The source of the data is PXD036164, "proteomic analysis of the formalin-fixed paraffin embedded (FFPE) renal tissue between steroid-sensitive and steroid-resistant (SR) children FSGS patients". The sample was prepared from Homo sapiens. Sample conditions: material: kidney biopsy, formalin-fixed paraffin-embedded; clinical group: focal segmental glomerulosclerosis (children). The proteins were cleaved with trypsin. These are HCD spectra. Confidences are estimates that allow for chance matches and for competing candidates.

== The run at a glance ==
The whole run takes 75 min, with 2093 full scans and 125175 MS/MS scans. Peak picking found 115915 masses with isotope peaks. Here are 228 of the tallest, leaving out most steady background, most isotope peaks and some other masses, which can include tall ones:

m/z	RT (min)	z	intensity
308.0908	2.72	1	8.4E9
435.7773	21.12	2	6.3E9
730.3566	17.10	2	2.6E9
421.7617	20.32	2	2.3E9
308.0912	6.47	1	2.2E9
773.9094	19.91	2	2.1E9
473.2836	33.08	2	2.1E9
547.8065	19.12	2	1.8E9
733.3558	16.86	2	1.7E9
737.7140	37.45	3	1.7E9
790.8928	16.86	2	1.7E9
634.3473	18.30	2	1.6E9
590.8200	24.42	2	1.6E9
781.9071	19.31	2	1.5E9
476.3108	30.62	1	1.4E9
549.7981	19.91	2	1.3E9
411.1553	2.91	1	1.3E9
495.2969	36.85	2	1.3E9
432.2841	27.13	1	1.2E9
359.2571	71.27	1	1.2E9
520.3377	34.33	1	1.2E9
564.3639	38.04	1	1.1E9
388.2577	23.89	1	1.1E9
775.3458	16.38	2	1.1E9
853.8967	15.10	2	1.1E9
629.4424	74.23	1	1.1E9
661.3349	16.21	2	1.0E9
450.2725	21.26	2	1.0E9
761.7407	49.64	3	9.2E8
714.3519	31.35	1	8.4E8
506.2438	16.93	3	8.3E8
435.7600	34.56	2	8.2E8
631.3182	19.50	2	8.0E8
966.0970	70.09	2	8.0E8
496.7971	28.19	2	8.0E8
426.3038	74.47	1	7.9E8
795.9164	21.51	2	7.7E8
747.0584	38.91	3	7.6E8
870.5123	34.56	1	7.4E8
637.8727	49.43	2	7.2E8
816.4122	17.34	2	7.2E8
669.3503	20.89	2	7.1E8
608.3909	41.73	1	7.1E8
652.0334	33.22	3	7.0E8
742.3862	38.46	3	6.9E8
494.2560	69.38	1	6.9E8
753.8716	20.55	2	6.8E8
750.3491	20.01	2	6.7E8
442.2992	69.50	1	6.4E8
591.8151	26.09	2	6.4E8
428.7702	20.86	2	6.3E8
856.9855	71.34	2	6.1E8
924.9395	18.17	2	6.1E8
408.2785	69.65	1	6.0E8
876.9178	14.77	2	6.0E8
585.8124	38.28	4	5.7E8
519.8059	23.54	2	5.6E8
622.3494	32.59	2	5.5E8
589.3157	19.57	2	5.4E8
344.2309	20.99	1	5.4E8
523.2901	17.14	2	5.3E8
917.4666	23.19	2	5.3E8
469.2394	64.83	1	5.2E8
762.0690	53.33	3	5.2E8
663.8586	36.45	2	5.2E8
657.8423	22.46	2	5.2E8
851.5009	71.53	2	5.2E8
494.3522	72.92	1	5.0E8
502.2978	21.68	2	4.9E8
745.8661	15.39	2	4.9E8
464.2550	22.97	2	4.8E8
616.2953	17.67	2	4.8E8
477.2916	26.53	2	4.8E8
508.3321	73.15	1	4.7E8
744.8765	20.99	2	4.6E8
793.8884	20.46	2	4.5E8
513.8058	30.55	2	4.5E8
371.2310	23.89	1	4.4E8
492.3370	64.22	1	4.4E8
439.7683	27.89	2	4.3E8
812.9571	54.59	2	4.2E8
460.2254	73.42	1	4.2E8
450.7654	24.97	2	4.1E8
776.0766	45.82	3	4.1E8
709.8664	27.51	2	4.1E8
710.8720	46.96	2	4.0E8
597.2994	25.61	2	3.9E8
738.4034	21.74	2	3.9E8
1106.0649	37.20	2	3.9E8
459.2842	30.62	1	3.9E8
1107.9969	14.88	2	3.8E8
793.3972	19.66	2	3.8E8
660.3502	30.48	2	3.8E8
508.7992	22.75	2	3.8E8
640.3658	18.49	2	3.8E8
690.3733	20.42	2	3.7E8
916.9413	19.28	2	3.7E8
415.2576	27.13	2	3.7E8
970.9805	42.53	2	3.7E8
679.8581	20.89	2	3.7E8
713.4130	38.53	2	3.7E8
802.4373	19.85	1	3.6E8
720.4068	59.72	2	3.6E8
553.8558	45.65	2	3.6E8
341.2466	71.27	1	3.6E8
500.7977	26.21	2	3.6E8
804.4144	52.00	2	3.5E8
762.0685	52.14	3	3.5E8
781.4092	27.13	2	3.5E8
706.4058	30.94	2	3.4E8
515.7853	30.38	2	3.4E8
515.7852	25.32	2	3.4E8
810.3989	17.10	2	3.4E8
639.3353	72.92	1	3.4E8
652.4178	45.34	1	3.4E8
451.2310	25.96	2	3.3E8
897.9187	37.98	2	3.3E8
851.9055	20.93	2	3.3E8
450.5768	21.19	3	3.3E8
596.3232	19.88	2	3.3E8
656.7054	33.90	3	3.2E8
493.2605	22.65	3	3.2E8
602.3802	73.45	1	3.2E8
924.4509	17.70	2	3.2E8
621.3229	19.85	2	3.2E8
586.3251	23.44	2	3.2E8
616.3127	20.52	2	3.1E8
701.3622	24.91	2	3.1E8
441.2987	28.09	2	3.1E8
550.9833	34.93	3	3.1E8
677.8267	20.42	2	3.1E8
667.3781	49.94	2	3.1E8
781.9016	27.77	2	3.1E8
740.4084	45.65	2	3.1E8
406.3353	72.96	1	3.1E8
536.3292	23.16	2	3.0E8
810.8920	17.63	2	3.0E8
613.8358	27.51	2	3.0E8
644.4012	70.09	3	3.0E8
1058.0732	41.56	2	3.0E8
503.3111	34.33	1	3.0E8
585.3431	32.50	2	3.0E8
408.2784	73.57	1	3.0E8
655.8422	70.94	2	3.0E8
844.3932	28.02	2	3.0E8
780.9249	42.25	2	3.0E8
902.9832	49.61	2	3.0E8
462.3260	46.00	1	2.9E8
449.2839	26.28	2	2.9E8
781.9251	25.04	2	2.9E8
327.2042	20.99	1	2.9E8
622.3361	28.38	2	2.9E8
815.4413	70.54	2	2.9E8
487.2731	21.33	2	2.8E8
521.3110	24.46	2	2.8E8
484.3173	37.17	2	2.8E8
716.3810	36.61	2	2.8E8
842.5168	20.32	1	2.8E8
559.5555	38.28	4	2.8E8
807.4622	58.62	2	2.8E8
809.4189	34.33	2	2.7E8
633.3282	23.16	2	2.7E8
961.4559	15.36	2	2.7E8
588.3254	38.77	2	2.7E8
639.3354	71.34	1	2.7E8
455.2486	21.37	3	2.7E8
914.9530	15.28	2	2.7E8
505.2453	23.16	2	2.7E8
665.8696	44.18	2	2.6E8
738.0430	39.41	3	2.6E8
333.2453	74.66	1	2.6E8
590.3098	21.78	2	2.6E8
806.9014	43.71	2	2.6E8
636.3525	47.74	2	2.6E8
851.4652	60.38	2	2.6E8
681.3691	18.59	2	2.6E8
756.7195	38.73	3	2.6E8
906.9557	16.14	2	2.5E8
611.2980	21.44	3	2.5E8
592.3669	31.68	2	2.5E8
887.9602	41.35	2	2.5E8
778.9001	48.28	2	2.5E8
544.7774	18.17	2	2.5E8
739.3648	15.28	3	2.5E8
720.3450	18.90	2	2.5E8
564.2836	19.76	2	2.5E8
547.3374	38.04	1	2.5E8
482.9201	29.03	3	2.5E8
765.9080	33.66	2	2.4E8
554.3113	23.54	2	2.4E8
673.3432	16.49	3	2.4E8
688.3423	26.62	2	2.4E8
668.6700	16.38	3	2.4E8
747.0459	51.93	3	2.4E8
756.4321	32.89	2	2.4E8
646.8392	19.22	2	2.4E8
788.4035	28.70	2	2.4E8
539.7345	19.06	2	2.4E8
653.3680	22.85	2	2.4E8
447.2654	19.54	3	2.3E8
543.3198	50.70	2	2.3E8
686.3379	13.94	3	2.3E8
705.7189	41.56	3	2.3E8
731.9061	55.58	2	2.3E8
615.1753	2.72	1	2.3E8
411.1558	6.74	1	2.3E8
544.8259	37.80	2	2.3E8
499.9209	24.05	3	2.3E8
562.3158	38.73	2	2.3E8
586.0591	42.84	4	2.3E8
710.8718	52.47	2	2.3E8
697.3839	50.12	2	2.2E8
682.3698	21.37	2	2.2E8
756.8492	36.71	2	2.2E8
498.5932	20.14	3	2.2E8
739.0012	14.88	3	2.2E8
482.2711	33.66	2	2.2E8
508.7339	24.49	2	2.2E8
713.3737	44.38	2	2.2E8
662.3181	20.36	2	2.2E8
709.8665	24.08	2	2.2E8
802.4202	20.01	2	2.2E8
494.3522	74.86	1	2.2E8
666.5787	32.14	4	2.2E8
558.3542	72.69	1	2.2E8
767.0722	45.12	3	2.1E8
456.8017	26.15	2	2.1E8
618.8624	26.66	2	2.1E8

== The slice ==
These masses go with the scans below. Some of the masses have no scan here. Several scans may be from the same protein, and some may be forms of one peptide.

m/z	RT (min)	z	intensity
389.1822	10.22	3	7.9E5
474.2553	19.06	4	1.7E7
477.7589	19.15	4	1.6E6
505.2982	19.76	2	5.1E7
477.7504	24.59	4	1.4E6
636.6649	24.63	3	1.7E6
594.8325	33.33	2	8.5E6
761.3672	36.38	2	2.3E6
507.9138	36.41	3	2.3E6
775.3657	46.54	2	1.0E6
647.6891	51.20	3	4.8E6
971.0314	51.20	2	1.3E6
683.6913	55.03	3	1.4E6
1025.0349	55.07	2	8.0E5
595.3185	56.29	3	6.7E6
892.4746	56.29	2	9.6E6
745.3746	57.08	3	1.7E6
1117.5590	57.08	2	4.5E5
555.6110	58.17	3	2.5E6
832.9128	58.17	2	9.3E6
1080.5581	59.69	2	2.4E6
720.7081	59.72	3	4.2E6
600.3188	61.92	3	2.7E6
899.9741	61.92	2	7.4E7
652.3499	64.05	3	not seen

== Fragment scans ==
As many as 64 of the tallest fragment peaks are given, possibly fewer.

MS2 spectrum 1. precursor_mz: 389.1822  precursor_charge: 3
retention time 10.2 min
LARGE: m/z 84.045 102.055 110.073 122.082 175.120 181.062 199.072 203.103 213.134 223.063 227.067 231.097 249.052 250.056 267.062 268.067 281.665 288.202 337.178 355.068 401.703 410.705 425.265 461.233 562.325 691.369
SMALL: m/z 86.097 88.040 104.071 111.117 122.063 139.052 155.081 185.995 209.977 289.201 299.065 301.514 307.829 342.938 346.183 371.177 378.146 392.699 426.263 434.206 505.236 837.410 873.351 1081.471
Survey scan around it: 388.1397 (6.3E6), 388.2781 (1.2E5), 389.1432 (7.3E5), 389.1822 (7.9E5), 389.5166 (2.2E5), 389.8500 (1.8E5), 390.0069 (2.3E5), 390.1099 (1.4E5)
Identified fragments: y1 +R at 175.120 | y2 +L at 288.202 | y3 +H at 425.265 | y3²⁺ at 213.134 | y4 +H at 562.325 | y4²⁺ at 281.665 | y5 +E at 691.369 | y5²⁺ at 346.183 | y6²⁺ +E at 410.705 | y7²⁺ +T at 461.233 | y5-H2O²⁺ at 337.178 | y6-H2O²⁺ at 401.703 | b2-H2O at 227.067 | a1 at 102.055 | imm. E-H2O at 84.045 | imm. L/I at 86.097 | imm. D at 88.040 | imm. H at 110.073
Proposed peptide: EDTEEHHLR 0.99

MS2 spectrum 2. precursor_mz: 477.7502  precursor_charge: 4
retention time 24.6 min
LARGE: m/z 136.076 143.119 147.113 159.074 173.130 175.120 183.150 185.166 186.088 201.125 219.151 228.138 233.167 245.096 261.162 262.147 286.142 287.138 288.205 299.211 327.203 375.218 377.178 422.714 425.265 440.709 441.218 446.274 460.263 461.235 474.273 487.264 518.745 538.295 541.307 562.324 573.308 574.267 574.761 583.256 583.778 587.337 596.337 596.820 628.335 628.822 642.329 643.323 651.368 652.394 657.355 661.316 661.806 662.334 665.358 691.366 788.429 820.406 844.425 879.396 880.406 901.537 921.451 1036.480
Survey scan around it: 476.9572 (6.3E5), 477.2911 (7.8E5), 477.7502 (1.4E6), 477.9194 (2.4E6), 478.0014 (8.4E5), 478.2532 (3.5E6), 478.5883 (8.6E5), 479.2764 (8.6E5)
Identified fragments: y1 +R at 175.120 | y2 +L at 288.205 | y3 +H at 425.265 | y4 +H at 562.324 | y5 +E at 691.366 | y6 +E at 820.406 | y7 +T at 921.451 | y7²⁺ at 461.235 | y8 +D at 1036.480 | y8²⁺ at 518.745 | y9²⁺ +E at 583.256 | y10²⁺ +K(+27.99) at 661.316 | b2 +IF at 261.162 | b5 +VGG at 474.273 | y9-H2O²⁺ at 574.267 | y9-NH3²⁺ at 574.761 | a2 at 233.167 | GGI internal at 228.138 | GIK(+27.99) internal at 327.203
Proposed peptide: IFVGGIK(+27.99)EDTEEHHLR 0.45 / LFVGGIK(+27.99)EDTEEHHLR 0.45

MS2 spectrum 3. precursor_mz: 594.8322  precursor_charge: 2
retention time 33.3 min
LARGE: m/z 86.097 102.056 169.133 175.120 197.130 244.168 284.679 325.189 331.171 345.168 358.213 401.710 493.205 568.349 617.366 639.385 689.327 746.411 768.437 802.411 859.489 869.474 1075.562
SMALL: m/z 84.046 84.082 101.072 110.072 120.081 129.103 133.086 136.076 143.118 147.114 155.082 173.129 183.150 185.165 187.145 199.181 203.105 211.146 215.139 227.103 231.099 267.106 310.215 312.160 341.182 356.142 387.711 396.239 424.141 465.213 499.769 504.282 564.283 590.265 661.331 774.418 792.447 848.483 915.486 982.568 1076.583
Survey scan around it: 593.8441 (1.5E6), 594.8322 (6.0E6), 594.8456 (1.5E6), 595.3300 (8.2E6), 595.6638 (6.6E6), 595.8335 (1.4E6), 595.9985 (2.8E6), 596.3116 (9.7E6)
Identified fragments: y1 +R at 175.120 | y4 +ITD at 504.282 | y5 +I at 617.366 | y6 +E at 746.411 | y7 +I at 859.489 | y9 +DT at 1075.562 | b3-H2O at 312.160 | imm. E-H2O at 84.046 | imm. L/I at 86.097 | imm. E at 102.056
Proposed peptide: IDTIEIITDR 0.95

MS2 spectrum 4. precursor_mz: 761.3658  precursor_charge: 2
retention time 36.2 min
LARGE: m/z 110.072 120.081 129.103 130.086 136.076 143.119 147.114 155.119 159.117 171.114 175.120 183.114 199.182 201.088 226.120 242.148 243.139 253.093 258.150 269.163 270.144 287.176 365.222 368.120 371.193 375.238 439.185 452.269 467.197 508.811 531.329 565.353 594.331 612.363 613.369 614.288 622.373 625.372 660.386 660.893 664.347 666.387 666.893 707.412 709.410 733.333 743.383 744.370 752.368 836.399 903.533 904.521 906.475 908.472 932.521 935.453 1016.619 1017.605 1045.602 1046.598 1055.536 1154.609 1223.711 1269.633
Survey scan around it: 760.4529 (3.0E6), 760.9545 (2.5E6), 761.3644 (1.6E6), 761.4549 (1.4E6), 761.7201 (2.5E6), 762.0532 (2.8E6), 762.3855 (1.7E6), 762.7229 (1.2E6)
Identified fragments: y1 +R at 175.120 | y6 at 664.347 | y8 +FP at 908.472 | y9 +F at 1055.536 | y10 +V at 1154.609 | y11 +D at 1269.633 | b2 +HD at 253.093 | b3 +D at 368.120 | b4 +V at 467.197 | y7-H2O at 743.383 | y7-NH3 at 744.370 | precursor-H2O²⁺ at 752.368 | imm. H at 110.072 | imm. F at 120.081
Proposed peptide: HDDVFFPPSASFR 0.99

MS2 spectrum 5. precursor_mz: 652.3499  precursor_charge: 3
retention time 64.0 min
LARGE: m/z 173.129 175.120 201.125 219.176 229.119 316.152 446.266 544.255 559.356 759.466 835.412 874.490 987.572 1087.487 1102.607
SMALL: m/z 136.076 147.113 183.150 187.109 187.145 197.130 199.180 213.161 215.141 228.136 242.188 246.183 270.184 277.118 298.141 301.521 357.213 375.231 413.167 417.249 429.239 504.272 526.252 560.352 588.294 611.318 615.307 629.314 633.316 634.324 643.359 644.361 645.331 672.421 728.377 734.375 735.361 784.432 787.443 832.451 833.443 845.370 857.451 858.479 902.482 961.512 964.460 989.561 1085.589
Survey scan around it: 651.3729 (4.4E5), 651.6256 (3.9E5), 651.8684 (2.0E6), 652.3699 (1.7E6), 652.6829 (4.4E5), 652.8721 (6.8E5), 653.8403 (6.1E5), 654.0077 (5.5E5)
Identified fragments: y1 +R at 175.120 | y3 +SL at 375.231 | y4 +E at 504.272 | y5 +E at 633.316 | y6 +T at 734.375 | y7 +T at 835.412 | y8 +E at 964.460 | b2 +K(+27.99)L at 270.184 | b3 +F at 417.249 | b11²⁺ at 611.318 | y5-H2O at 615.307 | b10-H2O at 1102.607 | a2 at 242.188
Proposed peptide: K(+27.99)LFIGGLSFETTEESLR 0.90

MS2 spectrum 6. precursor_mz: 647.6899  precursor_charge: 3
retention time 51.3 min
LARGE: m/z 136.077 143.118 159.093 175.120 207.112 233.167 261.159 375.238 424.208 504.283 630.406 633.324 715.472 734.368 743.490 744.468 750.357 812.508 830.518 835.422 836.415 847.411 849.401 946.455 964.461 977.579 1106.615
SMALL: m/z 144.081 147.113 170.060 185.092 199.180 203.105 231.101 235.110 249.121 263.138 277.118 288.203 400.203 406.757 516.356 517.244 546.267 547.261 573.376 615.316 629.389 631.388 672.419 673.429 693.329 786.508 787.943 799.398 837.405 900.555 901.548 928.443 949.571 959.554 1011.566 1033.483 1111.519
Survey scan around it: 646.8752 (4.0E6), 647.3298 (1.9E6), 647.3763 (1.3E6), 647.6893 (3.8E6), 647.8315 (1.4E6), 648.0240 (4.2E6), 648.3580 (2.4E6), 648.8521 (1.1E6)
Relative to scan 5, this peptide measures about 13.98 Da lighter. Recurring here: that scan's y1, y3, y4, y5, y6, y7 and y8.
Identified fragments: y1 +R at 175.120 | y2 +L at 288.203 | y3 +S at 375.238 | y4 +E at 504.283 | y5 +E at 633.324 | y6 +T at 734.368 | y7 +T at 835.422 | y8 +E at 964.461 | y9 +F at 1111.519 | b4 at 516.356 | b5 +G at 573.376 | b6 +G at 630.406 | b7 +L at 743.490 | b8 +S at 830.518 | b9 +F at 977.579 | b10 +E at 1106.615 | y5-H2O at 615.316 | y8-H2O at 946.455 | y9-H2O²⁺ at 547.261 | b8-H2O at 812.508 | b8-H2O²⁺ at 406.757 | b9-H2O at 959.554 | TT-H2O internal at 185.092 | TT internal at 203.105 | SF-CO internal at 207.112 | LF-CO internal at 233.167 | SF internal at 235.110 | LF internal at 261.159 | FE internal at 277.118
Proposed peptide: K(+14.02)LFIGGLSFETTEESLR 0.90

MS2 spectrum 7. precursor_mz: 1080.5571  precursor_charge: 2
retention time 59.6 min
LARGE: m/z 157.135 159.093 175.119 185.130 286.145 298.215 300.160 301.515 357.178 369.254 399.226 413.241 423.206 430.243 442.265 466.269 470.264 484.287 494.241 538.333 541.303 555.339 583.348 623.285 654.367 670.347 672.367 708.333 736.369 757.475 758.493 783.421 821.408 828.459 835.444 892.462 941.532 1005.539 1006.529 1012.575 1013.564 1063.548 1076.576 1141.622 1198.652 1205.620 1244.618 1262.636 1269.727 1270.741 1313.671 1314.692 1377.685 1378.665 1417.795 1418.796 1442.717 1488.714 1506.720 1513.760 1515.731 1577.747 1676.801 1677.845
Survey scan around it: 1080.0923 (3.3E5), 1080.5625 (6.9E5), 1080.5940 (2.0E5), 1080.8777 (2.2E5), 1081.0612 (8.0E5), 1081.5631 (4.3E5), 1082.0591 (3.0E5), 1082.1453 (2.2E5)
Identified fragments: y1 +R at 175.119 | y3 +TM(+15.99) at 423.206 | y4 +A at 494.241 | y5 +E at 623.285 | y6 +L at 736.369 | y7 +V at 835.444 | y8 +G at 892.462 | y9 +L at 1005.539 | y10 +A at 1076.576 | y11 +E at 1205.620 | y12 +G at 1262.636 | y13 +N(+0.98) at 1377.685 | y14 +E at 1506.720 | y15 +A at 1577.747 | y16 +V at 1676.801 | b2 +AL at 185.130 | b3 +L at 298.215 | b4 +A at 369.254 | b6 +DV at 583.348 | b8 +AE at 783.421 | y4-CH4SO at 430.243 | y6-CH4SO at 672.367 | y8-CH4SO at 828.459 | y11-CH4SO at 1141.622 | y12-CH4SO at 1198.652 | y12-H2O at 1244.618 | y13-CH4SO at 1313.671 | y14-CH4SO at 1442.717 | y14-H2O at 1488.714 | y15-CH4SO at 1513.760 | b5-H2O at 466.269 | a2 at 157.135 | ADVA internal at 357.178 | LADV internal at 399.226 | LLAD internal at 413.241
Proposed peptide: ALLADVAEN(+0.98)GEALGVLEATM(+15.99)R 0.99

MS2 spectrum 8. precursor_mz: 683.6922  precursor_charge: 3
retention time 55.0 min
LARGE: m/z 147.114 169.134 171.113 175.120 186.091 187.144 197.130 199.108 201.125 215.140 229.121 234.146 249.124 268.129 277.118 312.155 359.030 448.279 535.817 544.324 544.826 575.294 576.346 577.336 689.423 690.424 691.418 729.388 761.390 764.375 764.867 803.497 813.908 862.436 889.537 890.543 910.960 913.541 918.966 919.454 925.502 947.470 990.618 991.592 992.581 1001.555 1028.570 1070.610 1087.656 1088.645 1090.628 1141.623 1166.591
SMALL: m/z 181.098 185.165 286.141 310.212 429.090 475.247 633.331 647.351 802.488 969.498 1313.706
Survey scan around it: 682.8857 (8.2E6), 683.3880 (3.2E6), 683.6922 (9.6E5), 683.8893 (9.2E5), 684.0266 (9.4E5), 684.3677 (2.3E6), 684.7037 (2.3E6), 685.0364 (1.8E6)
Identified fragments: y1 +K at 147.114 | y8 at 913.541 | y9 +D at 1028.570 | y17²⁺ at 910.960 | b2 +DI at 229.121 | a2 at 201.125
Proposed peptide: DISSDAFTALDPLGDK(+14.02)EIK 0.20 / DISSDAFTALDPLGDKE(+14.02)IK 0.10 / DISSDAFTALDPLGD(+14.02)KEIK 0.05

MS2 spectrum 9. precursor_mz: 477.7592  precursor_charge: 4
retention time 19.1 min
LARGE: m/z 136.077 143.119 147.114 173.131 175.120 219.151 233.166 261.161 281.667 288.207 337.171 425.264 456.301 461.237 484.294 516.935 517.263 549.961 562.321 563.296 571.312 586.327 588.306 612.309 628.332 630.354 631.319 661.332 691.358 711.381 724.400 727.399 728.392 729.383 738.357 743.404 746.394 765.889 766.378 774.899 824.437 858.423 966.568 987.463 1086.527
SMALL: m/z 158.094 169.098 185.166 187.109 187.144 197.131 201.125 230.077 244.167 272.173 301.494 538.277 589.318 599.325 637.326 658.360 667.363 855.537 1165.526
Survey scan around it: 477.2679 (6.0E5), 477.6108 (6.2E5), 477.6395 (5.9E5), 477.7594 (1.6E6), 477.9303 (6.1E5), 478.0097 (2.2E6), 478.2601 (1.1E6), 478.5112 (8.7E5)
Identified fragments: y1 +R at 175.120 | y2 +L at 288.207 | y3 +H at 425.264 | y4 +H at 562.321 | y4²⁺ at 281.667 | y5 +E at 691.358 | y7²⁺ +TE at 461.237 | y9 +ED at 1165.526 | y10²⁺ +K(+28.03) at 661.332 | y12²⁺ +GI at 746.394 | y13²⁺ +G at 774.899 | y13³⁺ at 516.935 | y14²⁺ +V at 824.437 | y14³⁺ at 549.961 | b2 +IF at 261.161 | y1-NH3 at 158.094 | y13-H2O²⁺ at 765.889 | y13-NH3²⁺ at 766.378 | a2 at 233.166
Proposed peptide: IFVGGIK(+28.03)EDTEEHHLR 0.45 / LFVGGIK(+28.03)EDTEEHHLR 0.45

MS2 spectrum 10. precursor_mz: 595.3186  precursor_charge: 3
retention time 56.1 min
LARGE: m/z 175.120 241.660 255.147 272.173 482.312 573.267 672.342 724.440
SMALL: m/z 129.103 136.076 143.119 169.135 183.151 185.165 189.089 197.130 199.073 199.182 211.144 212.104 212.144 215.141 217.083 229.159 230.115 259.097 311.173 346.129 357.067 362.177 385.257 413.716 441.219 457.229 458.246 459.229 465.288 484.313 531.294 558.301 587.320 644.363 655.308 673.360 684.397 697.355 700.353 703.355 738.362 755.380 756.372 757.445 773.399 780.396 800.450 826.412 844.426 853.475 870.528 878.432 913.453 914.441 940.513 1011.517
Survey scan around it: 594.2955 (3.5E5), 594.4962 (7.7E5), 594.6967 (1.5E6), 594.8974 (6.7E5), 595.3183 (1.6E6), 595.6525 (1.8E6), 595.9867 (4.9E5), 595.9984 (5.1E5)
Identified fragments: y1 +R at 175.120 | y2 +P at 272.173 | y3 +L at 385.257 | y4 +P at 482.312 | y4²⁺ at 241.660 | y6 +EL at 724.440 | y8 +SE at 940.513 | b2 +NP at 212.104 | b3 +V at 311.173 | b4 +F at 458.246 | b5 +D at 573.267 | b6 +V at 672.342 | b8 +TA at 844.426 | y2-NH3 at 255.147 | y4-NH3 at 465.288 | b4-NH3 at 441.219 | b6-NH3 at 655.308 | b7-H2O at 755.380 | b8-H2O at 826.412 | b9-H2O at 913.453 | PV-CO internal at 169.135 | LP-CO internal at 183.151 | SE-CO internal at 189.089 | PV internal at 197.130 | SE-H2O internal at 199.073 | LP internal at 211.144 | SE internal at 217.083 | EE internal at 259.097 | SEE internal at 346.129 | PVFD internal at 459.229
Proposed peptide: NPVFDVTASEELPLPR 0.99

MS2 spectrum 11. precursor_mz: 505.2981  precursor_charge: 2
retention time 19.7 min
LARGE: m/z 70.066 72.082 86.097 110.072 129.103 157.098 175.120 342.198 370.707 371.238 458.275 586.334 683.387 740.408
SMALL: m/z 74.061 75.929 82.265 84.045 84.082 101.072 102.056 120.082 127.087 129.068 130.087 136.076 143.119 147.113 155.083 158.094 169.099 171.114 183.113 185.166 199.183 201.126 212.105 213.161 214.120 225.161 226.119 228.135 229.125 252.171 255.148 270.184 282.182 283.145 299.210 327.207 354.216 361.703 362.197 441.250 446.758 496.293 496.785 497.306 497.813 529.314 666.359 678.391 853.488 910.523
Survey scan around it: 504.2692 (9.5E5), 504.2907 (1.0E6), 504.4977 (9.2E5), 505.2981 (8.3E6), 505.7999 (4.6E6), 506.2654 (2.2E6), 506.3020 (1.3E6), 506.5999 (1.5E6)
Identified fragments: y1 +R at 175.120 | y3 +PV at 371.238 | y4 +S at 458.275 | y5 +A at 529.314 | y6 +G at 586.334 | y7 +P at 683.387 | y7²⁺ at 342.198 | y8 +G at 740.408 | y8²⁺ at 370.707 | y9 +L at 853.488 | y10 +G at 910.523 | b2 +VG at 157.098 | b3 +L at 270.184 | b4 +G at 327.207 | y1-NH3 at 158.094 | y3-NH3 at 354.216 | y4-NH3 at 441.250 | y7-NH3 at 666.359 | y8-H2O²⁺ at 361.703 | y8-NH3²⁺ at 362.197 | y10-H2O²⁺ at 446.758 | b3-H2O at 252.171 | a2 at 129.103 | a4 at 299.210 | precursor-H2O²⁺ at 496.293 | precursor-NH3²⁺ at 496.785 | GA-CO internal at 101.072 | GP-CO internal at 127.087 | GA internal at 129.068 | GL-CO internal at 143.119 | GP internal at 155.083 | GL internal at 171.114 | GPG internal at 212.105 | PGA internal at 226.119 | GLG internal at 228.135 | imm. P at 70.066 | imm. V at 72.082 | imm. L/I at 86.097
Proposed peptide: VGLGPGASPVR 0.99

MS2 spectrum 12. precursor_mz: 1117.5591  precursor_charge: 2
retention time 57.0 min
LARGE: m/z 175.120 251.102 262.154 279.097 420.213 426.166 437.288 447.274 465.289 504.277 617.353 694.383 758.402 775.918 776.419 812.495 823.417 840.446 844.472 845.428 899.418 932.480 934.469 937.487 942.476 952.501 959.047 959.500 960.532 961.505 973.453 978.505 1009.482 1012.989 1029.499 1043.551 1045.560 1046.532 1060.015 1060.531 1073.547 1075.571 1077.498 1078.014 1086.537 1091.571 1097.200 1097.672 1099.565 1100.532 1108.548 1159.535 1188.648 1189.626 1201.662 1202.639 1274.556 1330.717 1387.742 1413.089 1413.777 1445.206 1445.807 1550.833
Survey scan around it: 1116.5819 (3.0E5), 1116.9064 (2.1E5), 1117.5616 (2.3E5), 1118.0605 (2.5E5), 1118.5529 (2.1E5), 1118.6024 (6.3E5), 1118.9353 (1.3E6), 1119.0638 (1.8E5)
Against scan 3, the neutral mass is about 1045.45 Da heavier. Shared peaks include that scan's y1, y4, y5 and y9.
Identified fragments: y1 +R at 175.120 | y4 +ITD at 504.277 | y5 +I at 617.353 | y8 +TIE at 960.532 | y9 +D at 1075.571 | y10 +I at 1188.648 | y12²⁺ +GK(+14.02) at 694.383 | y13 +Y at 1550.833 | y13²⁺ at 775.918 | y14²⁺ +E at 840.446 | y16²⁺ +FE at 978.505 | y17²⁺ +Y at 1060.015 | b2 +DY at 279.097 | b3 +F at 426.166 | b9 at 1159.535 | b10 +D at 1274.556 | a2 at 251.102 | precursor-H2O²⁺ at 1108.548 | y13²⁺ isotope at 776.419
Proposed peptide: DYFEEYGK(+14.02)IDTIEIITDR 0.85

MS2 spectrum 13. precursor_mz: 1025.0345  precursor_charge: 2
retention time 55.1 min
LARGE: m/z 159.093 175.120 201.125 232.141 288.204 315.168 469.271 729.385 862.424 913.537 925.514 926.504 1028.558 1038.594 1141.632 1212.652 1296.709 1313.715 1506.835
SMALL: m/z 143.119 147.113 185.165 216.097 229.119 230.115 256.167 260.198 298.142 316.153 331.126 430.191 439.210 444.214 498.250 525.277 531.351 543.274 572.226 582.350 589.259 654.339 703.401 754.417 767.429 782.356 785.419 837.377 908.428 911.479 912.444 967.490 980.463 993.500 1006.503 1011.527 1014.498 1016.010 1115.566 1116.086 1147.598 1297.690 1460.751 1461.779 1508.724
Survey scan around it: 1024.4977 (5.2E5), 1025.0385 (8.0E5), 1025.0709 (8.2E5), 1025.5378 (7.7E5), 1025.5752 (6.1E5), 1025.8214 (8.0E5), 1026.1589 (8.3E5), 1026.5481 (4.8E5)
Identified fragments: y1 +K at 147.113 | y2 +I at 260.198 | y4 +K(+14.02)E at 531.351 | y6 +GD at 703.401 | y8 +PL at 913.537 | y9 +D at 1028.558 | y10 +L at 1141.632 | y12 +TA at 1313.715 | y18²⁺ at 967.490 | b2 +DI at 229.119 | b3 +S at 316.153 | b8 at 837.377 | y9-NH3 at 1011.527 | y12-NH3 at 1296.709 | b3-H2O at 298.142 | a2 at 201.125 | precursor-H2O²⁺ at 1016.010 | GDK(+14.02) internal at 315.168
Proposed peptide: DISSDAFTALDPLGDK(+14.02)EIK 0.65 / DISSDAFTALDPLGDKE(+14.02)IK 0.25

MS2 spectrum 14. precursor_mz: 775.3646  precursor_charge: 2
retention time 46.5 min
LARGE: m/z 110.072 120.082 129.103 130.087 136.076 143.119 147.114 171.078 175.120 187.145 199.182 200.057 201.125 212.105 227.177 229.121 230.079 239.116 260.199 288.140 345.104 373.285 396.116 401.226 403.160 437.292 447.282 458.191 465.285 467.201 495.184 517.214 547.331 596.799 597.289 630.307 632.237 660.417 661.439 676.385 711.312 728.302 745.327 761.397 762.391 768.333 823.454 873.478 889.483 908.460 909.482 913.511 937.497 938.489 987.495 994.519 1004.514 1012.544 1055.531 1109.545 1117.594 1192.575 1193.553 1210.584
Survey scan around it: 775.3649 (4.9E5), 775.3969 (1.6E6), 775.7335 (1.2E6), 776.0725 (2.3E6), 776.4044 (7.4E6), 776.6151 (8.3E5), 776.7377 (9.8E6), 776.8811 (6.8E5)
Identified fragments: y1 +R at 175.120 | y7 at 761.397 | y8 +F at 908.460 | y9 +F at 1055.531 | b3 +(+27.99)-HDD at 396.116 | b4 +V at 495.184 | imm. H at 110.072 | imm. F at 120.082
Proposed peptide: (+27.99)-HDDVFFPPSASFR 0.35

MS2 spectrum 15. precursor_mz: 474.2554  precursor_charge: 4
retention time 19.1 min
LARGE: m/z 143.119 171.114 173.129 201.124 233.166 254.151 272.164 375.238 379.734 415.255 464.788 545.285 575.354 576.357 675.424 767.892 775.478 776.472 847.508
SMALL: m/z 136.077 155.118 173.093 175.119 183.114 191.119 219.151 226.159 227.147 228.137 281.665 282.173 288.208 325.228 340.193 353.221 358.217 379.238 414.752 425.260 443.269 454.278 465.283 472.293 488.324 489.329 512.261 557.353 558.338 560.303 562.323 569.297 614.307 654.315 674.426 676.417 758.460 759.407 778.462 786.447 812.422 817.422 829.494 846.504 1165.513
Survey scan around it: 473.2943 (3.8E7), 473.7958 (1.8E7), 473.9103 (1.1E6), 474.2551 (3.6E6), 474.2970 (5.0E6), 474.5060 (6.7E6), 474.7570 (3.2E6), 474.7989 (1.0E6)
Identified fragments: y1 +R at 175.119 | y2 +L at 288.208 | y3 +H at 425.260 | y4 +H at 562.323 | y4²⁺ at 281.665 | y9 at 1165.513 | y10²⁺ +K(+14.02) at 654.315 | y13²⁺ +GGI at 767.892 | y13³⁺ at 512.261 | y14²⁺ +V at 817.422 | y14³⁺ at 545.285 | a2 at 233.166
Proposed peptide: IFVGGIK(+14.02)EDTEEHHLR 0.15 / LFVGGIK(+14.02)EDTEEHHLR 0.15

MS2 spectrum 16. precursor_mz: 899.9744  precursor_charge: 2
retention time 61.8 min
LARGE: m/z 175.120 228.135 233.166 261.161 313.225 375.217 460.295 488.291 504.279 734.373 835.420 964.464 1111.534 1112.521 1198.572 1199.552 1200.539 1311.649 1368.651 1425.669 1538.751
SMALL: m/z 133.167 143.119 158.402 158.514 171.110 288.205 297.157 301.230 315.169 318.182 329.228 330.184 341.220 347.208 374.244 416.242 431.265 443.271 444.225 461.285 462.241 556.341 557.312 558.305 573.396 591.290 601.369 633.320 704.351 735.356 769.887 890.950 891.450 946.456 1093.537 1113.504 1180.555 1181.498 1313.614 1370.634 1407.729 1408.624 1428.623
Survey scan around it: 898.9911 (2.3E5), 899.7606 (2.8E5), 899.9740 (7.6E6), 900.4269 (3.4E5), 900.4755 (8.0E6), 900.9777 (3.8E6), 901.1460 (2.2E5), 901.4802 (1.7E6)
Against scan 6, the neutral mass is about 142.11 Da lighter. The peaks in common include scan 6's y1, y2, y4, y5, y6, y7, y8 and y9. Shifted by that mass: scan 6's b4 to 374.244 (b3 here), b5 to 431.265 (b4 here), b6 to 488.291 (b5 here), b7 to 601.369 (b6 here).
Identified fragments: y1 +R at 175.120 | y2 +L at 288.205 | y4 +ES at 504.279 | y5 +E at 633.320 | y6 +T at 734.373 | y7 +T at 835.420 | y8 +E at 964.464 | y9 +F at 1111.534 | y10 +S at 1198.572 | y11 +L at 1311.649 | y12 +G at 1368.651 | y13 +G at 1425.669 | y14 +I at 1538.751 | y14²⁺ at 769.887 | b2 +LF at 261.161 | b3 +I at 374.244 | b4 +G at 431.265 | b5 +G at 488.291 | b6 +L at 601.369 | y8-H2O at 946.456 | y9-H2O at 1093.537 | y10-H2O at 1180.555 | y13-H2O²⁺ at 704.351 | a2 at 233.166 | a5 at 460.295 | precursor-H2O²⁺ at 890.950 | precursor-NH3²⁺ at 891.450 | IGG internal at 228.135 | GGLS internal at 315.169 | FIG internal at 318.182 | IGGL internal at 341.220
Proposed peptide: LFIGGLSFETTEESLR 0.99

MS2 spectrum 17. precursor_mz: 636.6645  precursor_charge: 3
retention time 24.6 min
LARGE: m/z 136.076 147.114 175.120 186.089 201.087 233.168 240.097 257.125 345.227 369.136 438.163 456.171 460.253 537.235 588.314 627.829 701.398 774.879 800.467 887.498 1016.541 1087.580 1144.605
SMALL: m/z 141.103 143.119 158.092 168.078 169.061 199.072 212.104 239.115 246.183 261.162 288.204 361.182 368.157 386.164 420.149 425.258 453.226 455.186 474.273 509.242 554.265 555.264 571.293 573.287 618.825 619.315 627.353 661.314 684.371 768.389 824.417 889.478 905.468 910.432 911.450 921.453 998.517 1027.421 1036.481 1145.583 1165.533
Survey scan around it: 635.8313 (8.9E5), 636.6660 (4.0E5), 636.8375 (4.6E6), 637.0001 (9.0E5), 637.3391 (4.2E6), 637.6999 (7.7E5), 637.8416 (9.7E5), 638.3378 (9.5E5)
Identified fragments: y1 +R at 175.120 | y2 +L at 288.204 | y3 +H at 425.258 | y7 at 921.453 | y8 +D at 1036.481 | y9 +E at 1165.533 | y10²⁺ +K(+27.99) at 661.314 | y13²⁺ +GGI at 774.879 | y14²⁺ +V at 824.417 | b2 +IF at 261.162 | b5 +VGG at 474.273 | y1-NH3 at 158.092 | a2 at 233.168
Proposed peptide: IFVGGIK(+27.99)EDTEEHHLR 0.20 / LFVGGIK(+27.99)EDTEEHHLR 0.20

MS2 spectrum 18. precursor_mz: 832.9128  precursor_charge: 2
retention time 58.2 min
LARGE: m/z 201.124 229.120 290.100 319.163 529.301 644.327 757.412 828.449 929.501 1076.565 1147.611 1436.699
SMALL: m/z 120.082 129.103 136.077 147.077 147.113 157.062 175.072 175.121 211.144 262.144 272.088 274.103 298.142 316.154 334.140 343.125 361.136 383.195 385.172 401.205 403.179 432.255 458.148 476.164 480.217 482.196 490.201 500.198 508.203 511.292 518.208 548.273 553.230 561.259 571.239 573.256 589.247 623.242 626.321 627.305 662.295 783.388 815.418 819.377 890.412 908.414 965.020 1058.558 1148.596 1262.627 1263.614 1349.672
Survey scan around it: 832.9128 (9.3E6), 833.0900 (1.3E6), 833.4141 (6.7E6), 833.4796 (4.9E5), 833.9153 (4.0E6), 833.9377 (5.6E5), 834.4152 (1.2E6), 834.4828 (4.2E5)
Identified fragments: y1 +K at 147.113 | y2 +D at 262.144 | y3 +G at 319.163 | y4 +L at 432.255 | y5 +P at 529.301 | y6 +D at 644.327 | y7 +L at 757.412 | y8 +A at 828.449 | y9 +T at 929.501 | y10 +F at 1076.565 | y11 +A at 1147.611 | y12 +D at 1262.627 | y13 +S at 1349.672 | y14 +S at 1436.699 | b2 +DI at 229.120 | b3 +S at 316.154 | b4 +S at 403.179 | b5 +D at 518.208 | b6 +A at 589.247 | b9 +FTA at 908.414 | y1-H2O at 129.103 | y5-H2O at 511.292 | y6-H2O at 626.321 | y6-NH3 at 627.305 | y10-H2O at 1058.558 | b3-H2O at 298.142 | b4-H2O at 385.172 | b5-H2O at 500.198 | b6-H2O at 571.239 | a2 at 201.124 | a6 at 561.259 | SS-CO internal at 147.077 | SS-H2O internal at 157.062 | SS internal at 175.072 | PL internal at 211.144 | SSD-H2O internal at 272.088 | SDA internal at 274.103 | SSD internal at 290.100 | DAF internal at 334.140 | SSDA internal at 361.136 | DPLG internal at 383.195 | TALD internal at 401.205 | imm. F at 120.082
Proposed peptide: DISSDAFTALDPLGDK 0.99

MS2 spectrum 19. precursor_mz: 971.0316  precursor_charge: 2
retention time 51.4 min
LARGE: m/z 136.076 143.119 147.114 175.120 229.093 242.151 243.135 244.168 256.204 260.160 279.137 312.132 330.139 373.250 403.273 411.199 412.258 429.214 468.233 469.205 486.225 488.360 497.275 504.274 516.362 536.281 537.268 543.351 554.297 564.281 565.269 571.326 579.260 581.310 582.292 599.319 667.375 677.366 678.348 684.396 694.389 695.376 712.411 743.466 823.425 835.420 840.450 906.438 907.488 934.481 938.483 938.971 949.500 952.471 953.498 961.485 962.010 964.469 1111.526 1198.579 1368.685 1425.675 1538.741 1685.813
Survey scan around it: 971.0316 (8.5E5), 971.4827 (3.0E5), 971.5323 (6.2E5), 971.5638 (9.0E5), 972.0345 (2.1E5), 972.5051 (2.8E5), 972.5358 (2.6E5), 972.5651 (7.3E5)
The same neutral mass as scan 6, at another charge and at about the same time. The peaks in common include scan 6's b4, y1, y4, y7, y8 and y9.
Identified fragments: y1 +R at 175.120 | y4 +ESL at 504.274 | y7 +TTE at 835.420 | y8 +E at 964.469 | y9 +F at 1111.526 | y10 +S at 1198.579 | y12 +GL at 1368.685 | y13 +G at 1425.675 | y14 +I at 1538.741 | y15 +F at 1685.813 | b2 +K(+14.02)L at 256.204 | b3 +F at 403.273 | b4 +I at 516.362 | a4 at 488.360 | precursor-H2O²⁺ at 962.010
Proposed peptide: K(+14.02)LFIGGLSFETTEESLR 0.90

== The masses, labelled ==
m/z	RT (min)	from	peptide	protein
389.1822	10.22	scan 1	EDTEEHHLR	HNRNPA2B1 (or a close relative)
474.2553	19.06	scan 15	IFVGGIK(+14.02)EDTEEHHLR (only a guess)	HNRNPA2B1 (or a close relative), if the peptide is right
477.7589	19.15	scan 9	IFVGGIK(+28.03)EDTEEHHLR (I or L uncertain)	HNRNPA2B1 (or a close relative)
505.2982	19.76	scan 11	VGLGPGASPVR	AMN
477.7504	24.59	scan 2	IFVGGIK(+27.99)EDTEEHHLR (I or L uncertain)	HNRNPA2B1 (or a close relative)
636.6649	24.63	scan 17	IFVGGIK(+27.99)EDTEEHHLR (only a guess)	HNRNPA2B1 (or a close relative), if the peptide is right
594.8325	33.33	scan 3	IDTIEIITDR	HNRNPA2B1
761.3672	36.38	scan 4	HDDVFFPPSASFR	AMN
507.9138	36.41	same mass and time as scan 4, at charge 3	HDDVFFPPSASFR	AMN
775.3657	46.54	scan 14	(+27.99)-HDDVFFPPSASFR (only a guess)	AMN, if the peptide is right
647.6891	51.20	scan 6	K(+14.02)LFIGGLSFETTEESLR	HNRNPA2B1
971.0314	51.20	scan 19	K(+14.02)LFIGGLSFETTEESLR	HNRNPA2B1
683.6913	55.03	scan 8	DISSDAFTALDPLGDK(+14.02)EIK (only a guess)	DAB2, if the peptide is right
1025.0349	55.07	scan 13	DISSDAFTALDPLGDK(+14.02)EIK (site uncertain)	DAB2
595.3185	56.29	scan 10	NPVFDVTASEELPLPR	AMN
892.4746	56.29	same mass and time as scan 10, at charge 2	NPVFDVTASEELPLPR	AMN
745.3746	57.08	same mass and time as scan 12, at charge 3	DYFEEYGK(+14.02)IDTIEIITDR	HNRNPA2B1
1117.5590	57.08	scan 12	DYFEEYGK(+14.02)IDTIEIITDR	HNRNPA2B1
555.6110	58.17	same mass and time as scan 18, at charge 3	DISSDAFTALDPLGDK	DAB2
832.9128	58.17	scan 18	DISSDAFTALDPLGDK	DAB2
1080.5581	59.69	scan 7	ALLADVAEN(+0.98)GEALGVLEATM(+15.99)R	AMN
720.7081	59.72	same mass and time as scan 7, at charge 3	ALLADVAEN(+0.98)GEALGVLEATM(+15.99)R	AMN
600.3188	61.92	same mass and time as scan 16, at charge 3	LFIGGLSFETTEESLR	HNRNPA2B1
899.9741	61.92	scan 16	LFIGGLSFETTEESLR	HNRNPA2B1
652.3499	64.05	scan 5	K(+27.99)LFIGGLSFETTEESLR	HNRNPA2B1

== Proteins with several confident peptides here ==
- Scans 1, 2, 3, 5, 6, 9, 12, 16 and 19: 6 peptides of Heterogeneous nuclear ribonucleoproteins A2/B1 (HNRNPA2B1, P22626). These scans cover residues 22-38 and 114-147 of its 353 residues. 2 of the peptides could also come from a close relative. Scans 15 and 17 may belong here too.
- Scans 4, 7, 10 and 11: 4 peptides of Protein amnionless (AMN, Q9BXJ7). These scans cover residues 139-162, 327-347 and 408-423 of its 453 residues. Scan 14 may belong here too.
- Scans 13 and 18: 2 peptides of Disabled homolog 2 (DAB2, P98082). These scans cover residues 631-649 of its 770 residues. Scan 8 may belong here too.